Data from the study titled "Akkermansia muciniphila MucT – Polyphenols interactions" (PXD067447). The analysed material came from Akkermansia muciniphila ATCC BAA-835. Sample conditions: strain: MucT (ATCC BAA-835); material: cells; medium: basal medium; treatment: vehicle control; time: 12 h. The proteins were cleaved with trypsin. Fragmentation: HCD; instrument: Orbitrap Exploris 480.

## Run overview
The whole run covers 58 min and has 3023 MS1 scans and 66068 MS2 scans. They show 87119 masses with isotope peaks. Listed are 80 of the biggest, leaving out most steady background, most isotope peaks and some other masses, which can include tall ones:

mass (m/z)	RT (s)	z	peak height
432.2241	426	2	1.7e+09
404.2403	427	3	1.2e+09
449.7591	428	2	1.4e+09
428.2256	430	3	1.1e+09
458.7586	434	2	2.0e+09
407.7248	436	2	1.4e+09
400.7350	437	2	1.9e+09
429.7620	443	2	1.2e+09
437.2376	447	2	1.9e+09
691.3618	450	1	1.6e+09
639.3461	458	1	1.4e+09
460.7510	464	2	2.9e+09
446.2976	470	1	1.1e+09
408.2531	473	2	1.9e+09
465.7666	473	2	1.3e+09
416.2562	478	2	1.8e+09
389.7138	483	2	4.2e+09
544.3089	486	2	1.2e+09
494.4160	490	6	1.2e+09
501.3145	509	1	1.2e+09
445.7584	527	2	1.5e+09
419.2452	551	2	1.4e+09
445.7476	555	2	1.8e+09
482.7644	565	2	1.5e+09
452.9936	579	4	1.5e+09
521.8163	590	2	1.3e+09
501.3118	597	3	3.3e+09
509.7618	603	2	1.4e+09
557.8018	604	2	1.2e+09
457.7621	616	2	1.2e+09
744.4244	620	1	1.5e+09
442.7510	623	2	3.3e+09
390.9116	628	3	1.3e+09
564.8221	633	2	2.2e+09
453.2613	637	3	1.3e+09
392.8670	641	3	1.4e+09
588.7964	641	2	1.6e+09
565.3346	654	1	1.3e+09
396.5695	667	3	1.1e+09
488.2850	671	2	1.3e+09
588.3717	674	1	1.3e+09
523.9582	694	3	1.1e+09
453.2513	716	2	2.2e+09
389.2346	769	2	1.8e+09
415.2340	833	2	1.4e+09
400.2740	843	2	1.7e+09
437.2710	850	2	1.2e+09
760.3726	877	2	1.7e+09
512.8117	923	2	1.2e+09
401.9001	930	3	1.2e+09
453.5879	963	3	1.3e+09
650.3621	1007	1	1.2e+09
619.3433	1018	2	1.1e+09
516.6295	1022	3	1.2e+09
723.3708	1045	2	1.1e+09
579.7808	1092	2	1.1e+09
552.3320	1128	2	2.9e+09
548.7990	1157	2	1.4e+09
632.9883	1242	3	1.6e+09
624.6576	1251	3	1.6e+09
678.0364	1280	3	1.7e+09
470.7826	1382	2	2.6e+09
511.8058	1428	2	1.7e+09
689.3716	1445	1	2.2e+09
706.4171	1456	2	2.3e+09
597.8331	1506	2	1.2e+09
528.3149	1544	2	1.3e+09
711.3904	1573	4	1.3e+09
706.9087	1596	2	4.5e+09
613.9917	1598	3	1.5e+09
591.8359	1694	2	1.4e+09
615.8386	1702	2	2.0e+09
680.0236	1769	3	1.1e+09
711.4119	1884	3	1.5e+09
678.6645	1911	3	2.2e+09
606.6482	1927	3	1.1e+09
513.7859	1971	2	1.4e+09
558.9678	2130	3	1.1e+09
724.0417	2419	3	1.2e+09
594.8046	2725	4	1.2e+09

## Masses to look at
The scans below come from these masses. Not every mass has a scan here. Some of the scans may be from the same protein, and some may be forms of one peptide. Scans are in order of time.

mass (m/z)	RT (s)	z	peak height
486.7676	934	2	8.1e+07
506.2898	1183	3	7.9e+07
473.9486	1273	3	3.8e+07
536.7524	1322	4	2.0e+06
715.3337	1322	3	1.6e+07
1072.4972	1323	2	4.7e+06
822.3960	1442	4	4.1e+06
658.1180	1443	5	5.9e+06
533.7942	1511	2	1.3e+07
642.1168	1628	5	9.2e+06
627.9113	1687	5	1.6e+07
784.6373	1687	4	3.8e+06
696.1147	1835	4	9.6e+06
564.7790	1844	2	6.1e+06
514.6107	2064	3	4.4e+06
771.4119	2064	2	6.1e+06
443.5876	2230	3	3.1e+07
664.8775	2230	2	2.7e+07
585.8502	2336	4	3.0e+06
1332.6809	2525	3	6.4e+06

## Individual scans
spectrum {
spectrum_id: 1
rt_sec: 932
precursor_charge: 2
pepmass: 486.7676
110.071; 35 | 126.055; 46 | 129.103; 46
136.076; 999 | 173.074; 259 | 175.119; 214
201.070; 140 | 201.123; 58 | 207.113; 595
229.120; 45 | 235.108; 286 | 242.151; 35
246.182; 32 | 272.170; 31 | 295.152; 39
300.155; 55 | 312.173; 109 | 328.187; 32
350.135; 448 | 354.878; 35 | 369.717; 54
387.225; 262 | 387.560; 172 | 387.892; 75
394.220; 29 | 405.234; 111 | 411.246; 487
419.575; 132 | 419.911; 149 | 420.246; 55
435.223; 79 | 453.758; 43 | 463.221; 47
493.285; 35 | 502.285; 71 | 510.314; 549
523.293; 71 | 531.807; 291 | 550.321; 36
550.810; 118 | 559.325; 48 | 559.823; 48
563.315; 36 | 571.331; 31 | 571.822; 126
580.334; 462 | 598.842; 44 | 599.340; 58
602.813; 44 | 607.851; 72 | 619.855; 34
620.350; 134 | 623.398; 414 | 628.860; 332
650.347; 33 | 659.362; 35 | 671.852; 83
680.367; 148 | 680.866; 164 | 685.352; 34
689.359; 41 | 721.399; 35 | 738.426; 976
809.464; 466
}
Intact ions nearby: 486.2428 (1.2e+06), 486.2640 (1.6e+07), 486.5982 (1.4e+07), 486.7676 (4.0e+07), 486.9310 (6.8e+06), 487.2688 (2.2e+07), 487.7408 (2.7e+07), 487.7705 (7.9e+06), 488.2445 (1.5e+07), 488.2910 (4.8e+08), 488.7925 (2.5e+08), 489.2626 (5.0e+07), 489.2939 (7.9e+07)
Ions assigned: {"immonium H": 110.071, "immonium Y": 136.076, "y1": 175.119, "internal-DL-CO": 201.123, "a2": 207.113, "internal-DL": 229.120, "b2": 235.108, "y2-NH3": 295.152, "internal-ADL": 300.155, "internal-DLV": 328.187, "b3": 350.135, "y6²⁺": 369.717, "y3-NH3": 394.220, "y7²⁺": 405.234, "y3": 411.246, "a4": 435.223, "b4": 463.221, "y4-NH3": 493.285, "y4": 510.314, "y5": 623.398, "y6-NH3": 721.399, "y6": 738.426, "y7": 809.464}
Top candidate: YADLVVHR
Conf.: 99%
Protein: Ribonuclease R (rnr, B2UQL2)

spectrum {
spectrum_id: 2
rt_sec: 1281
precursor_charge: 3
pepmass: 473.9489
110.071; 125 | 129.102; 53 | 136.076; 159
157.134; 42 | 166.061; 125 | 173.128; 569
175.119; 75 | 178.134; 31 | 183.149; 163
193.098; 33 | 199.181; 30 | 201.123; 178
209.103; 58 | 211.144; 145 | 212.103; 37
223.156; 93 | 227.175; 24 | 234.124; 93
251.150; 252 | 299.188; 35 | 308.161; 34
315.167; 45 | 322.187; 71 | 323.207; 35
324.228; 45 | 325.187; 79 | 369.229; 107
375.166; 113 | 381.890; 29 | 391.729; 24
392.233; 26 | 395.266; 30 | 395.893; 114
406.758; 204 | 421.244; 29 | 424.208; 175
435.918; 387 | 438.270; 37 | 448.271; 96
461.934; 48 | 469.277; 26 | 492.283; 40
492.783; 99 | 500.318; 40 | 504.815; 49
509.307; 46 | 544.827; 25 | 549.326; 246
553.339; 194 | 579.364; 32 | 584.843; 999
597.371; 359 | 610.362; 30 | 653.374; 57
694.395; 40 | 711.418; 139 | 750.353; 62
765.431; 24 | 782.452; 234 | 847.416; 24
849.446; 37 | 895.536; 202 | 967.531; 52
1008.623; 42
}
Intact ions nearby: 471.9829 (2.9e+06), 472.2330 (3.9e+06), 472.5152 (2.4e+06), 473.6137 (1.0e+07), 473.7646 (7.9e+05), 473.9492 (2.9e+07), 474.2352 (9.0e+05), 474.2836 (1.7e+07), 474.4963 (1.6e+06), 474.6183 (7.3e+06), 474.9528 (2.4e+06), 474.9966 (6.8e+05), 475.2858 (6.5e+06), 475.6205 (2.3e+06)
Ions assigned: {"y1-H2O": 129.102, "a2": 173.128, "b2": 201.123, "y6²⁺": 299.188, "b3": 315.167, "internal-PPK": 323.207, "internal-PLL": 324.228, "internal-LNP": 325.187, "y11³⁺": 369.229, "y8²⁺": 391.729, "internal-PLLA": 395.266, "internal-LNPL": 438.270, "y9²⁺": 448.271, "y5": 500.318, "y10²⁺": 504.815, "internal-PLLAN": 509.307, "y11-NH3²⁺": 544.827, "y11²⁺": 553.339, "y6": 597.371, "y12²⁺": 610.362, "y7-NH3": 694.395, "y7": 711.418, "y8-NH3": 765.431, "y8": 782.452, "y9": 895.536, "y10": 1008.623}
Top candidate: SLNPLLANPPKGAK
Conf.: 99%
Protein: Ribonuclease R (rnr, B2UQL2)

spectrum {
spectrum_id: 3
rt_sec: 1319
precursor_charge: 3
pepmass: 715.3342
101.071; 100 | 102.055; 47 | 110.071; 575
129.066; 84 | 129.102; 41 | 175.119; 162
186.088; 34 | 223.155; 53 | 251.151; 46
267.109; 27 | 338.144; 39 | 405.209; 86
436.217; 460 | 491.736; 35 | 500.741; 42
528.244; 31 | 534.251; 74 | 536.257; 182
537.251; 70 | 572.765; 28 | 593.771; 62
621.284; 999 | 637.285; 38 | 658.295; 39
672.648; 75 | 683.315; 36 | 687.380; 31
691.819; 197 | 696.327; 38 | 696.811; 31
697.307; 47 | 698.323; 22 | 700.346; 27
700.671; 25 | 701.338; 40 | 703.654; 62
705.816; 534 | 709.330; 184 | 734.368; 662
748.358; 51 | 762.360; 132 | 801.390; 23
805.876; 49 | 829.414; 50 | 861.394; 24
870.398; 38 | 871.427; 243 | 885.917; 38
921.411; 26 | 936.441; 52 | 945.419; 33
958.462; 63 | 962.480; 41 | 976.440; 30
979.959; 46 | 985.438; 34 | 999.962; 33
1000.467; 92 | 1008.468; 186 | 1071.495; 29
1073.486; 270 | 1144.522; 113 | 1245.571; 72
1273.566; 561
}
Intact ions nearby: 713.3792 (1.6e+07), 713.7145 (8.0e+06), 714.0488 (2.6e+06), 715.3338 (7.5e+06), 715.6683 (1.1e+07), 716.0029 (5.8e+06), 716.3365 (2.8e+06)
Ions assigned: {"a2": 101.071, "immonium E": 102.055, "immonium H": 110.071, "b2": 129.066, "y1": 175.119, "b3": 186.088, "internal-HI-CO": 223.155, "internal-HI": 251.151, "internal-EH": 267.109, "internal-AEH": 338.144, "y3": 405.209, "y7²⁺": 436.217, "y8-H2O²⁺": 491.736, "y8²⁺": 500.741, "b11-H2O²⁺": 528.244, "y4": 534.251, "y9²⁺": 536.257, "b11²⁺": 537.251, "b12²⁺": 572.765, "y10²⁺": 593.771, "y5": 621.284, "b13²⁺": 637.285, "y11²⁺": 658.295, "y18³⁺": 672.648, "y19³⁺": 696.327, "b14-H2O²⁺": 696.811, "b14-NH3²⁺": 697.307, "b14²⁺": 705.816, "precursor-H2O³⁺": 709.330, "y6": 734.368, "b15²⁺": 762.360, "b16²⁺": 805.876, "b9": 829.414, "b17-H2O²⁺": 861.394, "b17²⁺": 870.398, "y7": 871.427, "y15²⁺": 885.917, "y16²⁺": 936.441, "b10": 958.462, "b19-H2O²⁺": 976.440, "y17²⁺": 979.959, "b19²⁺": 985.438, "y18-NH3²⁺": 999.962, "y8": 1000.467, "y18²⁺": 1008.468, "b11": 1073.486, "b12": 1144.522, "a13": 1245.571, "b13": 1273.566}
Top candidate: GAGSTGRLEEDAEHISETER
Conf.: 99%
Protein: Ribonuclease R (rnr, B2UQL2)

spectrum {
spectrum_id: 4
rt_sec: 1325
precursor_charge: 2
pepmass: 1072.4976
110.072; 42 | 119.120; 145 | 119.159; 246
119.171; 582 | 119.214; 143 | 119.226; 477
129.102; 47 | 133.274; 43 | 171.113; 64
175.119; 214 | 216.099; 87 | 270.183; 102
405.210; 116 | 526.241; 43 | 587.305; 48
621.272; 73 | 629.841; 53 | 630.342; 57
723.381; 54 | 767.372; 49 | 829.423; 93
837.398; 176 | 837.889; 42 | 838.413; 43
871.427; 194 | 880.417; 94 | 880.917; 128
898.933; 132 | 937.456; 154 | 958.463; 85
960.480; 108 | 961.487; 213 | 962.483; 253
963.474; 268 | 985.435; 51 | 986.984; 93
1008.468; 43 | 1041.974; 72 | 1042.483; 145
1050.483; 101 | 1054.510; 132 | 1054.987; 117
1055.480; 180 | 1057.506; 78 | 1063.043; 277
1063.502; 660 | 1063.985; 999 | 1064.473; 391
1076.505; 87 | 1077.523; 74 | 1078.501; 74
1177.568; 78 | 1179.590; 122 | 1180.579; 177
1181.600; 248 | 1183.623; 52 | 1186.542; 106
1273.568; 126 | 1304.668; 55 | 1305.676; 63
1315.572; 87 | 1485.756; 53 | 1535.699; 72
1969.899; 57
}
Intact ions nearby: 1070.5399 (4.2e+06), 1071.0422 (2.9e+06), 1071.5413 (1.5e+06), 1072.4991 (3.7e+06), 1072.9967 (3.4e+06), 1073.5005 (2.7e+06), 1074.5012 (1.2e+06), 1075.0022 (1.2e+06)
The same neutral mass as scan 3, in a different charge state and at about the same time. Shared peaks include that scan's b10, b13, b19²⁺, y1, y3, y5, y7 and y18²⁺.
Ions assigned: {"immonium H": 110.072, "y1": 175.119, "internal-AGS": 216.099, "y3": 405.210, "y5": 621.272, "b9": 829.423, "y7": 871.427, "b10": 958.463, "b19²⁺": 985.435, "y18²⁺": 1008.468, "b11-H2O": 1055.480, "precursor-H2O²⁺": 1063.502, "precursor-NH3²⁺": 1063.985, "y10": 1186.542, "b13": 1273.568, "y11": 1315.572, "b19": 1969.899}
Top candidate: GAGSTGRLEEDAEHISETER
Conf.: 90%
Protein: Ribonuclease R (rnr, B2UQL2)

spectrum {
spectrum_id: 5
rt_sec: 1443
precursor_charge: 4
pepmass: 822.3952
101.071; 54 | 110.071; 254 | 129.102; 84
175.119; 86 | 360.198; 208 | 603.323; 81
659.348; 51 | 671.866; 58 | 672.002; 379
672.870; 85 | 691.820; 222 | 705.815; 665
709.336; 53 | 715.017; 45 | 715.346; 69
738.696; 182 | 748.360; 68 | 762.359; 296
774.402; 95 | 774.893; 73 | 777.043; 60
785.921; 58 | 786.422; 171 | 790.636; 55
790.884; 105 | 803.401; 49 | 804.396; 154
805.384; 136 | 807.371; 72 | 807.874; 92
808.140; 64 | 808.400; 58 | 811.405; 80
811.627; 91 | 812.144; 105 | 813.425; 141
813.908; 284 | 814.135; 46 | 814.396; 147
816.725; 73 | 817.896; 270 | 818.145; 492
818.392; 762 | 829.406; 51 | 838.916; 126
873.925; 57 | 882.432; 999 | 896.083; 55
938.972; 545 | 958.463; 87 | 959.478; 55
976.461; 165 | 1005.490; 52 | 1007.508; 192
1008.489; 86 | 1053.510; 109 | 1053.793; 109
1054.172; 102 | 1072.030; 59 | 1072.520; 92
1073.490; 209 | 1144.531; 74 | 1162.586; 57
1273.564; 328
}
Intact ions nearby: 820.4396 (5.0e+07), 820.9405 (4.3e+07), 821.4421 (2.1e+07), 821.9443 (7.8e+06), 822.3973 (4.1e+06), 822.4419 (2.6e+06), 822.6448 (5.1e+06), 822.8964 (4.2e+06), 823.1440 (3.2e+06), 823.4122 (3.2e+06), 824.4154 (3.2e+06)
Compared with scan 3, the neutral mass is about 1142.57 Da heavier. Shared peaks include scan 3's b9, b10, b11, b12, b13, b14²⁺, b15²⁺ and y1. Shifted by that mass, divided by the ion's charge: that scan's y7²⁺ to 1007.508 (y18²⁺ here), y8²⁺ to 1072.030 (y19²⁺ here), y18³⁺ to 1053.510 (y29³⁺ here).
Ions assigned: {"a2": 101.071, "immonium H": 110.071, "y1": 175.119, "y3": 360.198, "y5": 603.323, "y12²⁺": 659.348, "y18³⁺": 672.002, "b14²⁺": 705.815, "b20³⁺": 709.336, "y19³⁺": 715.017, "y6-NH3": 715.346, "y20³⁺": 738.696, "b15²⁺": 762.359, "y14²⁺": 774.402, "y21³⁺": 777.043, "y7": 803.401, "y30⁴⁺": 808.140, "b9-H2O": 811.405, "precursor-H2O⁴⁺": 817.896, "precursor-NH3⁴⁺": 818.145, "precursor-NH3⁴⁺ 13C": 818.392, "b9": 829.406, "y15²⁺": 838.916, "y16-NH3²⁺": 873.925, "y16²⁺": 882.432, "y17²⁺": 938.972, "b10": 958.463, "b28³⁺": 976.461, "y27³⁺": 1005.490, "y18²⁺": 1007.508, "y29³⁺": 1053.510, "y19²⁺": 1072.030, "b11": 1073.490, "b12": 1144.531, "b13": 1273.564}
Top candidate: GAGSTGRLEEDAEHISETERISASAEKDANR
Conf.: 99%
Protein: Ribonuclease R (rnr, B2UQL2)

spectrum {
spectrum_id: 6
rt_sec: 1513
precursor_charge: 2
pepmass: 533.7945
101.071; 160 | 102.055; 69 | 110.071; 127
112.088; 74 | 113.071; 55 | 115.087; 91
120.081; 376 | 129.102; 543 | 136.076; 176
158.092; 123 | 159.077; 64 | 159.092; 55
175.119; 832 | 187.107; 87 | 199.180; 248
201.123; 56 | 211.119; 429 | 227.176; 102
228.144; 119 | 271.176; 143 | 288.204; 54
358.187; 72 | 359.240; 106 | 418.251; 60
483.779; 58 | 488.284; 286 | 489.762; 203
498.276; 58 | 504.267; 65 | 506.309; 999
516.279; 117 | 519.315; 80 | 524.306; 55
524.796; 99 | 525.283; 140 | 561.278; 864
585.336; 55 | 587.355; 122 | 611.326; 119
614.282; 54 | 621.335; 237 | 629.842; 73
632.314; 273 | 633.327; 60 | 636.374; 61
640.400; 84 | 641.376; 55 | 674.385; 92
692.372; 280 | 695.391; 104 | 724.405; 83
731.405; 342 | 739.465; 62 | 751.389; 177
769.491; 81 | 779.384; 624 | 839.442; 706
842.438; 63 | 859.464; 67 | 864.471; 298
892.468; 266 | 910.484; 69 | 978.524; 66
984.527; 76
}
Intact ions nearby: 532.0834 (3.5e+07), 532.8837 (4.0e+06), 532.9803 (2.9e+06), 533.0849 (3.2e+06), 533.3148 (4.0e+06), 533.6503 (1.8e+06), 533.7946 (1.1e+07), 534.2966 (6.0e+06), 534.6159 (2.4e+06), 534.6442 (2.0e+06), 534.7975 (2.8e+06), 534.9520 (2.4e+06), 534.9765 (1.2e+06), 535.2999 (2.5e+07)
Ions assigned: {"immonium R-NH3": 112.088, "immonium F": 120.081, "y1-NH3": 158.092, "y1": 175.119, "b2-NH3": 211.119, "b2": 228.144, "y2-NH3": 271.176, "y2": 288.204, "b3-NH3": 358.187, "y8-NH3²⁺": 489.762, "y8²⁺": 498.276, "y4": 506.309, "precursor-NH3²⁺": 525.283, "b5": 561.278, "y5": 621.335, "b6": 632.314, "y6": 692.372, "a7": 751.389, "b7": 779.384, "y7": 839.442, "a8": 864.471, "b8": 892.468, "y8-NH3": 978.524}
Top candidate: ARFADAFIR
Conf.: 99%
Protein: Ribonuclease R (rnr, B2UQL2)

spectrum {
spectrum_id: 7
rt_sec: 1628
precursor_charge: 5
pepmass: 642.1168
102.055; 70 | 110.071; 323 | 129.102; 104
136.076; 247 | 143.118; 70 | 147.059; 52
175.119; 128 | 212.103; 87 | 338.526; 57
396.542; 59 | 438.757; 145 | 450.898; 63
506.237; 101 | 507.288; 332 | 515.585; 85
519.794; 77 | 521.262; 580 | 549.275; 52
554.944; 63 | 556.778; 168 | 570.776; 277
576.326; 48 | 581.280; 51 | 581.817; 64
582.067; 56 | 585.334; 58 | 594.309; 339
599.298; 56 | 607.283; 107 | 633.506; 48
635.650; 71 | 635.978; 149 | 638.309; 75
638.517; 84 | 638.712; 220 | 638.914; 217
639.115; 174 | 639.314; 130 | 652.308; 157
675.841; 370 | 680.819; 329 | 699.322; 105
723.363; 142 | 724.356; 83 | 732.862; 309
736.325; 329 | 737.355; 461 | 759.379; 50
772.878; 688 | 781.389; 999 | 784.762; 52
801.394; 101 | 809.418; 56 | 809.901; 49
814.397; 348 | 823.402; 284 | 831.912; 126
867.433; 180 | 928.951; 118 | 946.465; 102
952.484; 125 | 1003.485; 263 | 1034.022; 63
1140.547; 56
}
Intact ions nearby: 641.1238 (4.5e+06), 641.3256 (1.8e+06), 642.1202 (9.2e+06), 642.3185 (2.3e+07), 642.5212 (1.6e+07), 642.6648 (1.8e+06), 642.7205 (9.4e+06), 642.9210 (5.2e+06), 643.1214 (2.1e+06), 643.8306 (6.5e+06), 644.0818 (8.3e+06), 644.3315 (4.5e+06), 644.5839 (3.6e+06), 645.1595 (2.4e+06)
Ions assigned: {"immonium E": 102.055, "immonium H": 110.071, "immonium Y": 136.076, "y1": 175.119, "internal-PN": 212.103, "y8³⁺": 338.526, "y9³⁺": 396.542, "y7²⁺": 438.757, "y10³⁺": 450.898, "b4": 506.237, "y8²⁺": 507.288, "b14³⁺": 515.585, "y12³⁺": 521.262, "b15³⁺": 549.275, "y13³⁺": 554.944, "b10²⁺": 570.776, "y9²⁺": 594.309, "b5": 607.283, "precursor-H2O⁵⁺": 638.517, "precursor-NH3⁵⁺": 638.712, "precursor-NH3⁵⁺ 13C": 638.914, "precursor-NH3⁵⁺ 13C2": 639.115, "precursor-NH3⁵⁺ 13C3": 639.314, "b11²⁺": 652.308, "y10²⁺": 675.841, "b12²⁺": 680.819, "y11-NH3²⁺": 724.356, "y11²⁺": 732.862, "b6": 736.325, "b13²⁺": 737.355, "b14²⁺": 772.878, "y12²⁺": 781.389, "b15-H2O²⁺": 814.397, "b15²⁺": 823.402, "y13²⁺": 831.912, "y14²⁺": 867.433, "b17²⁺": 928.951, "b8": 946.465, "y16²⁺": 952.484, "b9": 1003.485, "y17²⁺": 1034.022, "b10": 1140.547}
Top candidate: ARYDTEPLGHYGLATPNYC(pam)HFTSPIRR
Conf.: 90%
Protein: Ribonuclease R (rnr, B2UQL2)

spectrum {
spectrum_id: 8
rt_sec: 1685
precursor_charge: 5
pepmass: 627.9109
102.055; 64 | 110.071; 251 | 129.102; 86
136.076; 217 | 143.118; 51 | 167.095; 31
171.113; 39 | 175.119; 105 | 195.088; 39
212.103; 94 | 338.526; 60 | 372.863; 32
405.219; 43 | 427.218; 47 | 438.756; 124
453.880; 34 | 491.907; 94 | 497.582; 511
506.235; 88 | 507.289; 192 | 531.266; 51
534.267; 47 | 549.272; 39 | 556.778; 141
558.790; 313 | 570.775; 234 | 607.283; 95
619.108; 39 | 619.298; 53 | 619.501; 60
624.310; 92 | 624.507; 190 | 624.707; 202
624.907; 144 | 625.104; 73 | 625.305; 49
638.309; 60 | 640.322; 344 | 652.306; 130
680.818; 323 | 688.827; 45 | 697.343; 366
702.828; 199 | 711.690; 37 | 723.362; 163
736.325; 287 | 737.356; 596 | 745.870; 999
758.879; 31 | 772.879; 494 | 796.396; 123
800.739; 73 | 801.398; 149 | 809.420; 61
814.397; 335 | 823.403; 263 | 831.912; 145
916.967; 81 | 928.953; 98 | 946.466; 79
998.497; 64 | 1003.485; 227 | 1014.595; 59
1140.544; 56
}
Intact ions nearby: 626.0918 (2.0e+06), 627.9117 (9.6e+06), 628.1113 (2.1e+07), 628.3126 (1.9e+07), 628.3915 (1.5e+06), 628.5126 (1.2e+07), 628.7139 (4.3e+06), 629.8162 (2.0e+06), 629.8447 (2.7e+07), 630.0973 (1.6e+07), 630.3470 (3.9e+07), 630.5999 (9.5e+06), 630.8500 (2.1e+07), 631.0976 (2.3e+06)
Relative to scan 7, the neutral mass is about 71.03 Da lighter. Shared peaks include that scan's b14²⁺, b15²⁺, b15³⁺, b17²⁺, y1, y7²⁺, y8²⁺ and y8³⁺. Moved by the same mass, divided by the ion's charge: that scan's b14³⁺ to 491.907 (b13³⁺ here), y9²⁺ to 558.790, y9³⁺ to 372.863, y10²⁺ to 640.322, y10³⁺ to 427.218.
Ions assigned: {"immonium E": 102.055, "immonium H": 110.071, "immonium Y": 136.076, "internal-LG-CO": 143.118, "internal-GH-CO": 167.095, "internal-LG": 171.113, "y1": 175.119, "internal-GH": 195.088, "internal-PN": 212.103, "y8³⁺": 338.526, "y9³⁺": 372.863, "y10³⁺": 427.218, "y7²⁺": 438.756, "b13³⁺": 491.907, "y12³⁺": 497.582, "b4": 506.235, "y8²⁺": 507.289, "y13³⁺": 531.266, "b15³⁺": 549.272, "y9²⁺": 558.790, "b10²⁺": 570.775, "b5": 607.283, "precursor-H2O⁵⁺": 624.310, "precursor-NH3⁵⁺": 624.507, "precursor-NH3⁵⁺ 13C": 624.707, "precursor-NH3⁵⁺ 13C2": 624.907, "precursor-NH3⁵⁺ 13C3": 625.104, "y10²⁺": 640.322, "b11²⁺": 652.306, "b12²⁺": 680.818, "y11-NH3²⁺": 688.827, "y11²⁺": 697.343, "y18³⁺": 711.690, "b6": 736.325, "b13²⁺": 737.356, "y12²⁺": 745.870, "b14²⁺": 772.879, "y13²⁺": 796.396, "y21³⁺": 800.739, "b15-H2O²⁺": 814.397, "b15²⁺": 823.403, "y14²⁺": 831.912, "y16²⁺": 916.967, "b17²⁺": 928.953, "b8": 946.466, "y17²⁺": 998.497, "b9": 1003.485, "b10": 1140.544}
Top candidate: ARYDTEPLGHYGLATPNYCHFTSPIRR
Conf.: 99%
Protein: Ribonuclease R (rnr, B2UQL2)

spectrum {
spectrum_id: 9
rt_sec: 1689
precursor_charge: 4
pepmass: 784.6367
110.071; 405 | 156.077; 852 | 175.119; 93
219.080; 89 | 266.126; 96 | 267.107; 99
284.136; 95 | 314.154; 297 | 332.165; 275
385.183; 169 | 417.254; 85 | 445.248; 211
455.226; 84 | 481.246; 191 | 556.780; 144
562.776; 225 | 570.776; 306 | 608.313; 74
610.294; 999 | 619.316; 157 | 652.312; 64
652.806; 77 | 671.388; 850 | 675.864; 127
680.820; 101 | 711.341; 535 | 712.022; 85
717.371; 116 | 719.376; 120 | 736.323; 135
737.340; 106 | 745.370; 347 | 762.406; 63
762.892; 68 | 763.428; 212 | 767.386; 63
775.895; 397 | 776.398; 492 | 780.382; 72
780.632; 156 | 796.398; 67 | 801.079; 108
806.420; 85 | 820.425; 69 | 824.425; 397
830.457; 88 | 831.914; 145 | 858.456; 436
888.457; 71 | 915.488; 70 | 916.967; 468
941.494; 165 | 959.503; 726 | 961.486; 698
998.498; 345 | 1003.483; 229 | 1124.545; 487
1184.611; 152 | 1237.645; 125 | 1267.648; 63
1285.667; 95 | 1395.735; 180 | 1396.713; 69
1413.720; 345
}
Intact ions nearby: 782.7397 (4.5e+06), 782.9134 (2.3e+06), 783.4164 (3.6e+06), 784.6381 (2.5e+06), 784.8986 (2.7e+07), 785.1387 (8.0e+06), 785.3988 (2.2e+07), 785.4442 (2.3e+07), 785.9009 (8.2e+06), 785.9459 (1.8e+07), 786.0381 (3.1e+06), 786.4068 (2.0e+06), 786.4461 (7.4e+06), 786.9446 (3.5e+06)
Same neutral mass as scan 8, in a different charge state and at about the same time. The peaks in common include scan 8's b10²⁺, b11²⁺, b12²⁺, y1, y13²⁺, y14²⁺, y16²⁺ and y17²⁺.
Ions assigned: {"immonium H": 110.071, "y1": 175.119, "b10²⁺": 570.776, "b11²⁺": 652.312, "b12²⁺": 680.820, "b6": 736.323, "precursor-NH3⁴⁺": 780.382, "precursor-NH3⁴⁺ 13C": 780.632, "y13²⁺": 796.398, "y14²⁺": 831.914, "y15²⁺": 888.457, "y16²⁺": 916.967, "y17²⁺": 998.498, "b9": 1003.483}
Top candidate: ARYDTEPLGHYGLATPNYCHFTSPIRR
Conf.: 90%
Protein: Ribonuclease R (rnr, B2UQL2)
Further peaks fit a co-eluting peptide: MSILYHLTPQTQH (2+, m/z 784.90): y1 156.077, b2 219.080, y2 284.136, b3 332.165, y3 385.183, b4 445.248, b5 608.313, y5 610.294, y6 711.341, b6 745.370, y7 824.425, b7 858.456, b8 959.503, y8 961.486, y9 1124.545, b10 1184.611, b11 1285.667, b12 1413.720

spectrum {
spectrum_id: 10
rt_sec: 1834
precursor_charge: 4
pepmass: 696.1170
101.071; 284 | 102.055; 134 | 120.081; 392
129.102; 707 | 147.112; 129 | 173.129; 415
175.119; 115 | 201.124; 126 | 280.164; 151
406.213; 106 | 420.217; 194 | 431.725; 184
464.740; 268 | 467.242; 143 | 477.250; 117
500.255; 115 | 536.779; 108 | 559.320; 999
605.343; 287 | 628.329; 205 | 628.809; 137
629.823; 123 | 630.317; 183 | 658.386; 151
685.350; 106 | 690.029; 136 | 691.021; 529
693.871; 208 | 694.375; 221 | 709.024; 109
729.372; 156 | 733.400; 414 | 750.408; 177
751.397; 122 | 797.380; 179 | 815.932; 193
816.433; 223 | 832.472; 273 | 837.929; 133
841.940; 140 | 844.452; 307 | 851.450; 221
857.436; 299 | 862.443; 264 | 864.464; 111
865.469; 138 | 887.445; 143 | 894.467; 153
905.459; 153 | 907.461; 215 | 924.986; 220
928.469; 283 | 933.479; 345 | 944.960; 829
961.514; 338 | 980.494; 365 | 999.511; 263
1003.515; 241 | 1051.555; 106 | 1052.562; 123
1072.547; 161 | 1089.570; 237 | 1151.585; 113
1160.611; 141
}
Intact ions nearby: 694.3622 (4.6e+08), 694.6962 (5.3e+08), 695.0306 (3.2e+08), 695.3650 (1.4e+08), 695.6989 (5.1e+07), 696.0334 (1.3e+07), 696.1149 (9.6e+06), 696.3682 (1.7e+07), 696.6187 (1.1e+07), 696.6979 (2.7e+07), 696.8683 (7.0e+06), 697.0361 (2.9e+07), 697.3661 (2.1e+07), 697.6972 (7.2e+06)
Ions assigned: {"immonium Q": 101.071, "immonium E": 102.055, "immonium F": 120.081, "y1": 175.119, "y5²⁺": 280.164, "y12³⁺": 420.217, "b7²⁺": 431.725, "b8²⁺": 467.242, "y5": 559.320, "b5": 605.343, "y12²⁺": 629.823, "y6": 658.386, "y13²⁺": 693.871, "y13²⁺ 13C": 694.375, "b6": 733.400, "y14²⁺": 750.408, "y15²⁺": 815.932, "y15²⁺ 13C": 816.433, "y8": 844.452, "y16²⁺": 851.450, "b7": 862.443, "b16²⁺": 905.459, "y17²⁺": 924.986, "b8": 933.479, "b10": 1151.585}
Top candidate: ARLTYQEAFAMLKGNDKGEVPSTVR
Conf.: 99%
Protein: Ribonuclease R (rnr, B2UQL2)

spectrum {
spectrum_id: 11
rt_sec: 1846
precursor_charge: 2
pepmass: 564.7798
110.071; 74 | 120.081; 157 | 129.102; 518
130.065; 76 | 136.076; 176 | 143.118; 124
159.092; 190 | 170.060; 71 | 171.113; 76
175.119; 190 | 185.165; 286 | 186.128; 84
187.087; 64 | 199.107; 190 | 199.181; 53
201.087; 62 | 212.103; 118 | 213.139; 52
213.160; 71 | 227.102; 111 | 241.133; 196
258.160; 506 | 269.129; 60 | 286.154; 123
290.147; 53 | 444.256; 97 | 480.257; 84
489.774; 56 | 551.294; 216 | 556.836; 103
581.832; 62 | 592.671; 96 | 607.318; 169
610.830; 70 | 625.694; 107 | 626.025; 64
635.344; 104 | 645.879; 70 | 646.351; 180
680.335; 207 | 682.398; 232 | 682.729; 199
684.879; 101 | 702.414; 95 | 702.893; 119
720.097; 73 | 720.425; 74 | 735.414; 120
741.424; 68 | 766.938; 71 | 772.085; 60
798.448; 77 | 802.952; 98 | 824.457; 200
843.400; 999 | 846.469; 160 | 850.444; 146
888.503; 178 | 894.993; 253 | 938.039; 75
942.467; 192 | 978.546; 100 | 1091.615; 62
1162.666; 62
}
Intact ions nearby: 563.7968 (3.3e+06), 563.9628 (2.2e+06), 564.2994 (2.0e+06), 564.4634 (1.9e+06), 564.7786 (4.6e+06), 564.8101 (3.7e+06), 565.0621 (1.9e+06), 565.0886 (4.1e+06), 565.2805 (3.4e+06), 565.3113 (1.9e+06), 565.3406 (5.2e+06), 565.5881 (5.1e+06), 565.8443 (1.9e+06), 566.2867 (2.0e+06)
Ions assigned: {"immonium F": 120.081, "immonium Y": 136.076, "immonium W": 159.092, "y1": 175.119, "a2": 258.160, "b2": 286.154, "internal-AFA": 290.147, "y4": 480.257, "y5": 551.294, "y6": 680.335, "y7": 843.400, "y8": 942.467}
Top candidate: WVYEAFASR
Conf.: 99%
Protein: Ribonuclease R (rnr, B2UQL2)

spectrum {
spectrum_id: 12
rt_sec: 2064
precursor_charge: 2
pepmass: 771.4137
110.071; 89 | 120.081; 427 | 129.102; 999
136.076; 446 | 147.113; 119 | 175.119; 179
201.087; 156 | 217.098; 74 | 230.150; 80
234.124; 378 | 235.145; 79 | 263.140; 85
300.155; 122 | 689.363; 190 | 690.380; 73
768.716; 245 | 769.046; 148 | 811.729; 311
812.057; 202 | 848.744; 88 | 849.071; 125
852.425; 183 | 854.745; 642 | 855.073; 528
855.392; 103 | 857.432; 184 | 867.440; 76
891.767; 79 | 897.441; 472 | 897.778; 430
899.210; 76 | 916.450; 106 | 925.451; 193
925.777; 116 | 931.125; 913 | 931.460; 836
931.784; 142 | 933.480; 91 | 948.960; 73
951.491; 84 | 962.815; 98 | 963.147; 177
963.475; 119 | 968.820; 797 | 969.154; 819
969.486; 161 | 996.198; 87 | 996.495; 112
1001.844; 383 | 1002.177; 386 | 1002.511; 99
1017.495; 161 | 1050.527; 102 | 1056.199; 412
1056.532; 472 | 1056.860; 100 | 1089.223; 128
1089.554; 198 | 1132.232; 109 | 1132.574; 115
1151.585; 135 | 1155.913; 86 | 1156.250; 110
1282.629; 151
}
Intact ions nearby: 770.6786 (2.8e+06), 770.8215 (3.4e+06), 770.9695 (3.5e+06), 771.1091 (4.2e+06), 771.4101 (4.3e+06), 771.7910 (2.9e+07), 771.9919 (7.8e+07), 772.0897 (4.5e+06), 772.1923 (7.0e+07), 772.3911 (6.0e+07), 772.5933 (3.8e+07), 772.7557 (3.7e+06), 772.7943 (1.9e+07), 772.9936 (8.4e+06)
Ions assigned: {"immonium F": 120.081, "y1-H2O": 129.102, "immonium Y": 136.076, "y1": 147.113, "b12-H2O²⁺": 689.363, "b8-NH3": 916.450, "b8": 933.480, "b10": 1151.585, "b11": 1282.629}
Top candidate: ARLTYQEAFAMLK
Conf.: 90%
Protein: Ribonuclease R (rnr, B2UQL2)

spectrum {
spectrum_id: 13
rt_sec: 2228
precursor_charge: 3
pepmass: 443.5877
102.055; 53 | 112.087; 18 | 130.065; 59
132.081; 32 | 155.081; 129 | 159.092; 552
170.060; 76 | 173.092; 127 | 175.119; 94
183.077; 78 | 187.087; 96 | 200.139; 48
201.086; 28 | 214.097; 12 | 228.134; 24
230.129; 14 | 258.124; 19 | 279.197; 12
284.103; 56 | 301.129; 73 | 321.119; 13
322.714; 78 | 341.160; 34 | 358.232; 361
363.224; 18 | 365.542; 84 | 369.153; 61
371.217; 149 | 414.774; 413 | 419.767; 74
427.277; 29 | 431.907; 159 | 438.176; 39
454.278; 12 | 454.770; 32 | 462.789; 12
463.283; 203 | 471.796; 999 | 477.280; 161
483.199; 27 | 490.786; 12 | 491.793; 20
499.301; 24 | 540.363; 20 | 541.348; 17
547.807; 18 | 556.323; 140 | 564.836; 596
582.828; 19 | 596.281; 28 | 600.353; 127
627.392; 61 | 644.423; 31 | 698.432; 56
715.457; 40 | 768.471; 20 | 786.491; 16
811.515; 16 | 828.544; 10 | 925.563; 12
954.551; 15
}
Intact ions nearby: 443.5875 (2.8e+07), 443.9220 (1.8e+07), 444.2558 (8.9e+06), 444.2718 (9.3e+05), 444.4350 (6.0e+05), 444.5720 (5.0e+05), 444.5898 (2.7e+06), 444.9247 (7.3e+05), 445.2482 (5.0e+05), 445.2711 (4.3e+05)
Ions assigned: {"a1": 102.055, "immonium R-NH3": 112.087, "immonium W": 159.092, "a2": 173.092, "y1": 175.119, "b2-H2O": 183.077, "internal-NL-CO": 200.139, "b2": 201.086, "internal-NL": 228.134, "internal-AW-CO": 230.129, "internal-AW": 258.124, "y4²⁺": 279.197, "internal-WN": 301.129, "y5²⁺": 322.714, "y6²⁺": 358.232, "b3-H2O": 369.153, "y7²⁺": 414.774, "y3-NH3": 427.277, "y8-H2O²⁺": 462.789, "y8-NH3²⁺": 463.283, "y8²⁺": 471.796, "b4-H2O": 483.199, "y4-NH3": 540.363, "y9-NH3²⁺": 556.323, "y9²⁺": 564.836, "b5-H2O": 596.281, "y10²⁺": 600.353, "y5-NH3": 627.392, "y5": 644.423, "y6-NH3": 698.432, "y6": 715.457, "y7-NH3": 811.515, "y7": 828.544, "y8-NH3": 925.563}
Top candidate: EAWNLASILRR
Conf.: 99%
Protein: Ribonuclease R (rnr, B2UQL2)

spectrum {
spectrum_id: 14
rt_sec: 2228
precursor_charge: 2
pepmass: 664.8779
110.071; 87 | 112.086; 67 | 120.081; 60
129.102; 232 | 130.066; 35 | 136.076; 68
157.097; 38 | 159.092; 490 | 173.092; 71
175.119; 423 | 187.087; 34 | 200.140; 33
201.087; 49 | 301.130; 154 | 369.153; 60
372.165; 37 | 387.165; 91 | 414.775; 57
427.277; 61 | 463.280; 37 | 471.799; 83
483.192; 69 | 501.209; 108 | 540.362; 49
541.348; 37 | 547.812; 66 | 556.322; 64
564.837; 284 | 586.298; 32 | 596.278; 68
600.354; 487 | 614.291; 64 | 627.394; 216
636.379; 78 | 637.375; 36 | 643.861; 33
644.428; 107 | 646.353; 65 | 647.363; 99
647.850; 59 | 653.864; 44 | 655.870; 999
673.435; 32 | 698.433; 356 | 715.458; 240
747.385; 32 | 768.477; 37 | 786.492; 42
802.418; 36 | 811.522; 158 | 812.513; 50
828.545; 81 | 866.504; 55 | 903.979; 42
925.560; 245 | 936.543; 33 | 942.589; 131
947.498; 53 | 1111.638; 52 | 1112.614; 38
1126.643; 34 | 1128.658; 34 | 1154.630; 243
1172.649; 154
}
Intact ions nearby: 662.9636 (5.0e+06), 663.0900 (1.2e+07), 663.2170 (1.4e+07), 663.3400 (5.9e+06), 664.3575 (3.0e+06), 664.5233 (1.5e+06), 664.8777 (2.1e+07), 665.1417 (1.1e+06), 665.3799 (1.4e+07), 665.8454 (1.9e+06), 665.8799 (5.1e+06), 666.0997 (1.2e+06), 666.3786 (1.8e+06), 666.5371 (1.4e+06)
Same neutral mass as scan 13, at another charge and at about the same time. Recurring here: scan 13's y1, y5, y6, y7, y7²⁺, y8²⁺, y9²⁺ and y10²⁺.
Ions assigned: {"immonium R-NH3": 112.086, "immonium W": 159.092, "a2": 173.092, "y1": 175.119, "b2": 201.087, "internal-WN": 301.130, "b3-H2O": 369.153, "internal-AWN": 372.165, "b3": 387.165, "y7²⁺": 414.775, "y3-NH3": 427.277, "y8-NH3²⁺": 463.280, "y8²⁺": 471.799, "b4": 501.209, "y4-NH3": 540.362, "y9-NH3²⁺": 556.322, "y9²⁺": 564.837, "a5": 586.298, "b5-H2O": 596.278, "y10²⁺": 600.354, "b5": 614.291, "y5-NH3": 627.394, "y5": 644.428, "precursor-H2O²⁺": 655.870, "y6-NH3": 698.433, "y6": 715.458, "y7-NH3": 811.522, "y7": 828.545, "y8-NH3": 925.560, "y8": 942.589, "y9-NH3": 1111.638, "a10": 1126.643, "y9": 1128.658, "b10": 1154.630}
Top candidate: EAWNLASILRR
Conf.: 99%
Protein: Ribonuclease R (rnr, B2UQL2)

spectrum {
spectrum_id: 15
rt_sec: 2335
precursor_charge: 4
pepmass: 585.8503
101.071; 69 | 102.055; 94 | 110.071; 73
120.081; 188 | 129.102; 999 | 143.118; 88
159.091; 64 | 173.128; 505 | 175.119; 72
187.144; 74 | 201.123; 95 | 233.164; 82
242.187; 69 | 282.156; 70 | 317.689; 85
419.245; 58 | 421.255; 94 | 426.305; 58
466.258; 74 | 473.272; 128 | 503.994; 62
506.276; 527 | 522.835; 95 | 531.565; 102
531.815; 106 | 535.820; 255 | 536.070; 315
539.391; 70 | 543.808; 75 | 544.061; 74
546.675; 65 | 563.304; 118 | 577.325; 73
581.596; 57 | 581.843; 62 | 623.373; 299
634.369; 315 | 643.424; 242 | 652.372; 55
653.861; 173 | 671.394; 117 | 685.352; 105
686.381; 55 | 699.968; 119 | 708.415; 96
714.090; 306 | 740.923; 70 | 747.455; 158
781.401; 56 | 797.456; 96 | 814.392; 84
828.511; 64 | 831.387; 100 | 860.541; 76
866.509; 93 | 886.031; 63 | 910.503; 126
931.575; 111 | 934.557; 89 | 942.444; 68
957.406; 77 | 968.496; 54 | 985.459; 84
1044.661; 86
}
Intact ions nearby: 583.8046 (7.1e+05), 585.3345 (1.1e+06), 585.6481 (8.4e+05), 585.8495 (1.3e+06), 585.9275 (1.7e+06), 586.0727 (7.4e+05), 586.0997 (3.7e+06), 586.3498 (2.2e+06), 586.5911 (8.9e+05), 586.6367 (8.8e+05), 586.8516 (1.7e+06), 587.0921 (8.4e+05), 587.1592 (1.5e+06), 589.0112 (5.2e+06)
Ions assigned: {"immonium Q": 101.071, "immonium E": 102.055, "a2": 173.128, "y1": 175.119, "b2": 201.123, "internal-IK": 242.187, "y5²⁺": 317.689, "y3": 419.245, "internal-LKLA": 426.305, "b5": 473.272, "y4": 506.276, "y9²⁺": 522.835, "y19⁴⁺": 535.820, "y19⁴⁺ 13C": 536.070, "precursor-NH3⁴⁺": 581.596, "precursor-NH3⁴⁺ 13C": 581.843, "y16³⁺": 623.373, "y5": 634.369, "y11²⁺": 643.424, "y18³⁺": 671.394, "b7": 685.352, "y12²⁺": 699.968, "y19³⁺": 714.090, "b14²⁺": 740.923, "y6": 747.455, "b15²⁺": 797.456, "b8": 814.392, "y14²⁺": 828.511, "y7": 860.541, "y15²⁺": 886.031, "y8": 931.575, "y16²⁺": 934.557, "b9": 942.444, "y9": 1044.661}
Top candidate: SIKGSPDEQLLKLALLKSLMR
Conf.: 99%
Protein: Ribonuclease R (rnr, B2UQL2)

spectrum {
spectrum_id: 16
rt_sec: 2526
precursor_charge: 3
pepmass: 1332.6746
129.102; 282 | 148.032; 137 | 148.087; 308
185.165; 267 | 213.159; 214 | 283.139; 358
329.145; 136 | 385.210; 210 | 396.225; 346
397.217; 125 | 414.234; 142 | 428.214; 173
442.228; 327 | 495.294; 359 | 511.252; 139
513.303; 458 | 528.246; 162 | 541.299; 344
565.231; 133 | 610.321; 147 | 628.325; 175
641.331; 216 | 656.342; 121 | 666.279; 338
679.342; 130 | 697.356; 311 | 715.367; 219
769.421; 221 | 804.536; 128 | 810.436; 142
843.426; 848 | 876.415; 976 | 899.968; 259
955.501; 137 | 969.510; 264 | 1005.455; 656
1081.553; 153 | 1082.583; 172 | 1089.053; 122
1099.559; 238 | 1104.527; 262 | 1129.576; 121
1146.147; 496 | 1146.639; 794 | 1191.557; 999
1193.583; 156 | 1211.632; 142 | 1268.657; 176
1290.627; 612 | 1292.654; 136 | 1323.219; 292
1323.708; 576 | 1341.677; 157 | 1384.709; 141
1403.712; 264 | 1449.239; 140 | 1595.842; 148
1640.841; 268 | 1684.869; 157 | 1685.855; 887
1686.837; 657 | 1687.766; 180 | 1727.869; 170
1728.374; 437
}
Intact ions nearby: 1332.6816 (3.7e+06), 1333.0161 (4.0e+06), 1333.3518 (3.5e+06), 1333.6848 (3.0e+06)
Ions assigned: none made
Top candidate: no peptide assigned

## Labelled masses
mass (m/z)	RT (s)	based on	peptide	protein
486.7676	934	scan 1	YADLVVHR	rnr
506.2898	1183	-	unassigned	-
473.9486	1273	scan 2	SLNPLLANPPKGAK	rnr
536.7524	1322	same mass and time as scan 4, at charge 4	GAGSTGRLEEDAEHISETER	rnr
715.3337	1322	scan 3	GAGSTGRLEEDAEHISETER	rnr
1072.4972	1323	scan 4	GAGSTGRLEEDAEHISETER	rnr
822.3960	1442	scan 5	GAGSTGRLEEDAEHISETERISASAEKDANR	rnr
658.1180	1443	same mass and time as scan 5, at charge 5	GAGSTGRLEEDAEHISETERISASAEKDANR	rnr
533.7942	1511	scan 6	ARFADAFIR	rnr
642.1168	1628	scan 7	ARYDTEPLGHYGLATPNYC(pam)HFTSPIRR	rnr
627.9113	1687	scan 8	ARYDTEPLGHYGLATPNYCHFTSPIRR	rnr
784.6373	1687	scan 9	ARYDTEPLGHYGLATPNYCHFTSPIRR	rnr
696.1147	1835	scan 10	ARLTYQEAFAMLKGNDKGEVPSTVR	rnr
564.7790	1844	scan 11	WVYEAFASR	rnr
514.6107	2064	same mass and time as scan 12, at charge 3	ARLTYQEAFAMLK	rnr
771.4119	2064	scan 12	ARLTYQEAFAMLK	rnr
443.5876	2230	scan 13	EAWNLASILRR	rnr
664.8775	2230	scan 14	EAWNLASILRR	rnr
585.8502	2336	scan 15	SIKGSPDEQLLKLALLKSLMR	rnr
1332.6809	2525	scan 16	unassigned	-

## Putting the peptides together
- Scans 1, 2, 3, 4, 5, 6, 7, 8, 9, 10, 11, 12, 13, 14 and 15: 11 peptides of Ribonuclease R (rnr, B2UQL2). These scans cover residues 381-389, 392-427, 531-631 and 685-693 of its 756 residues.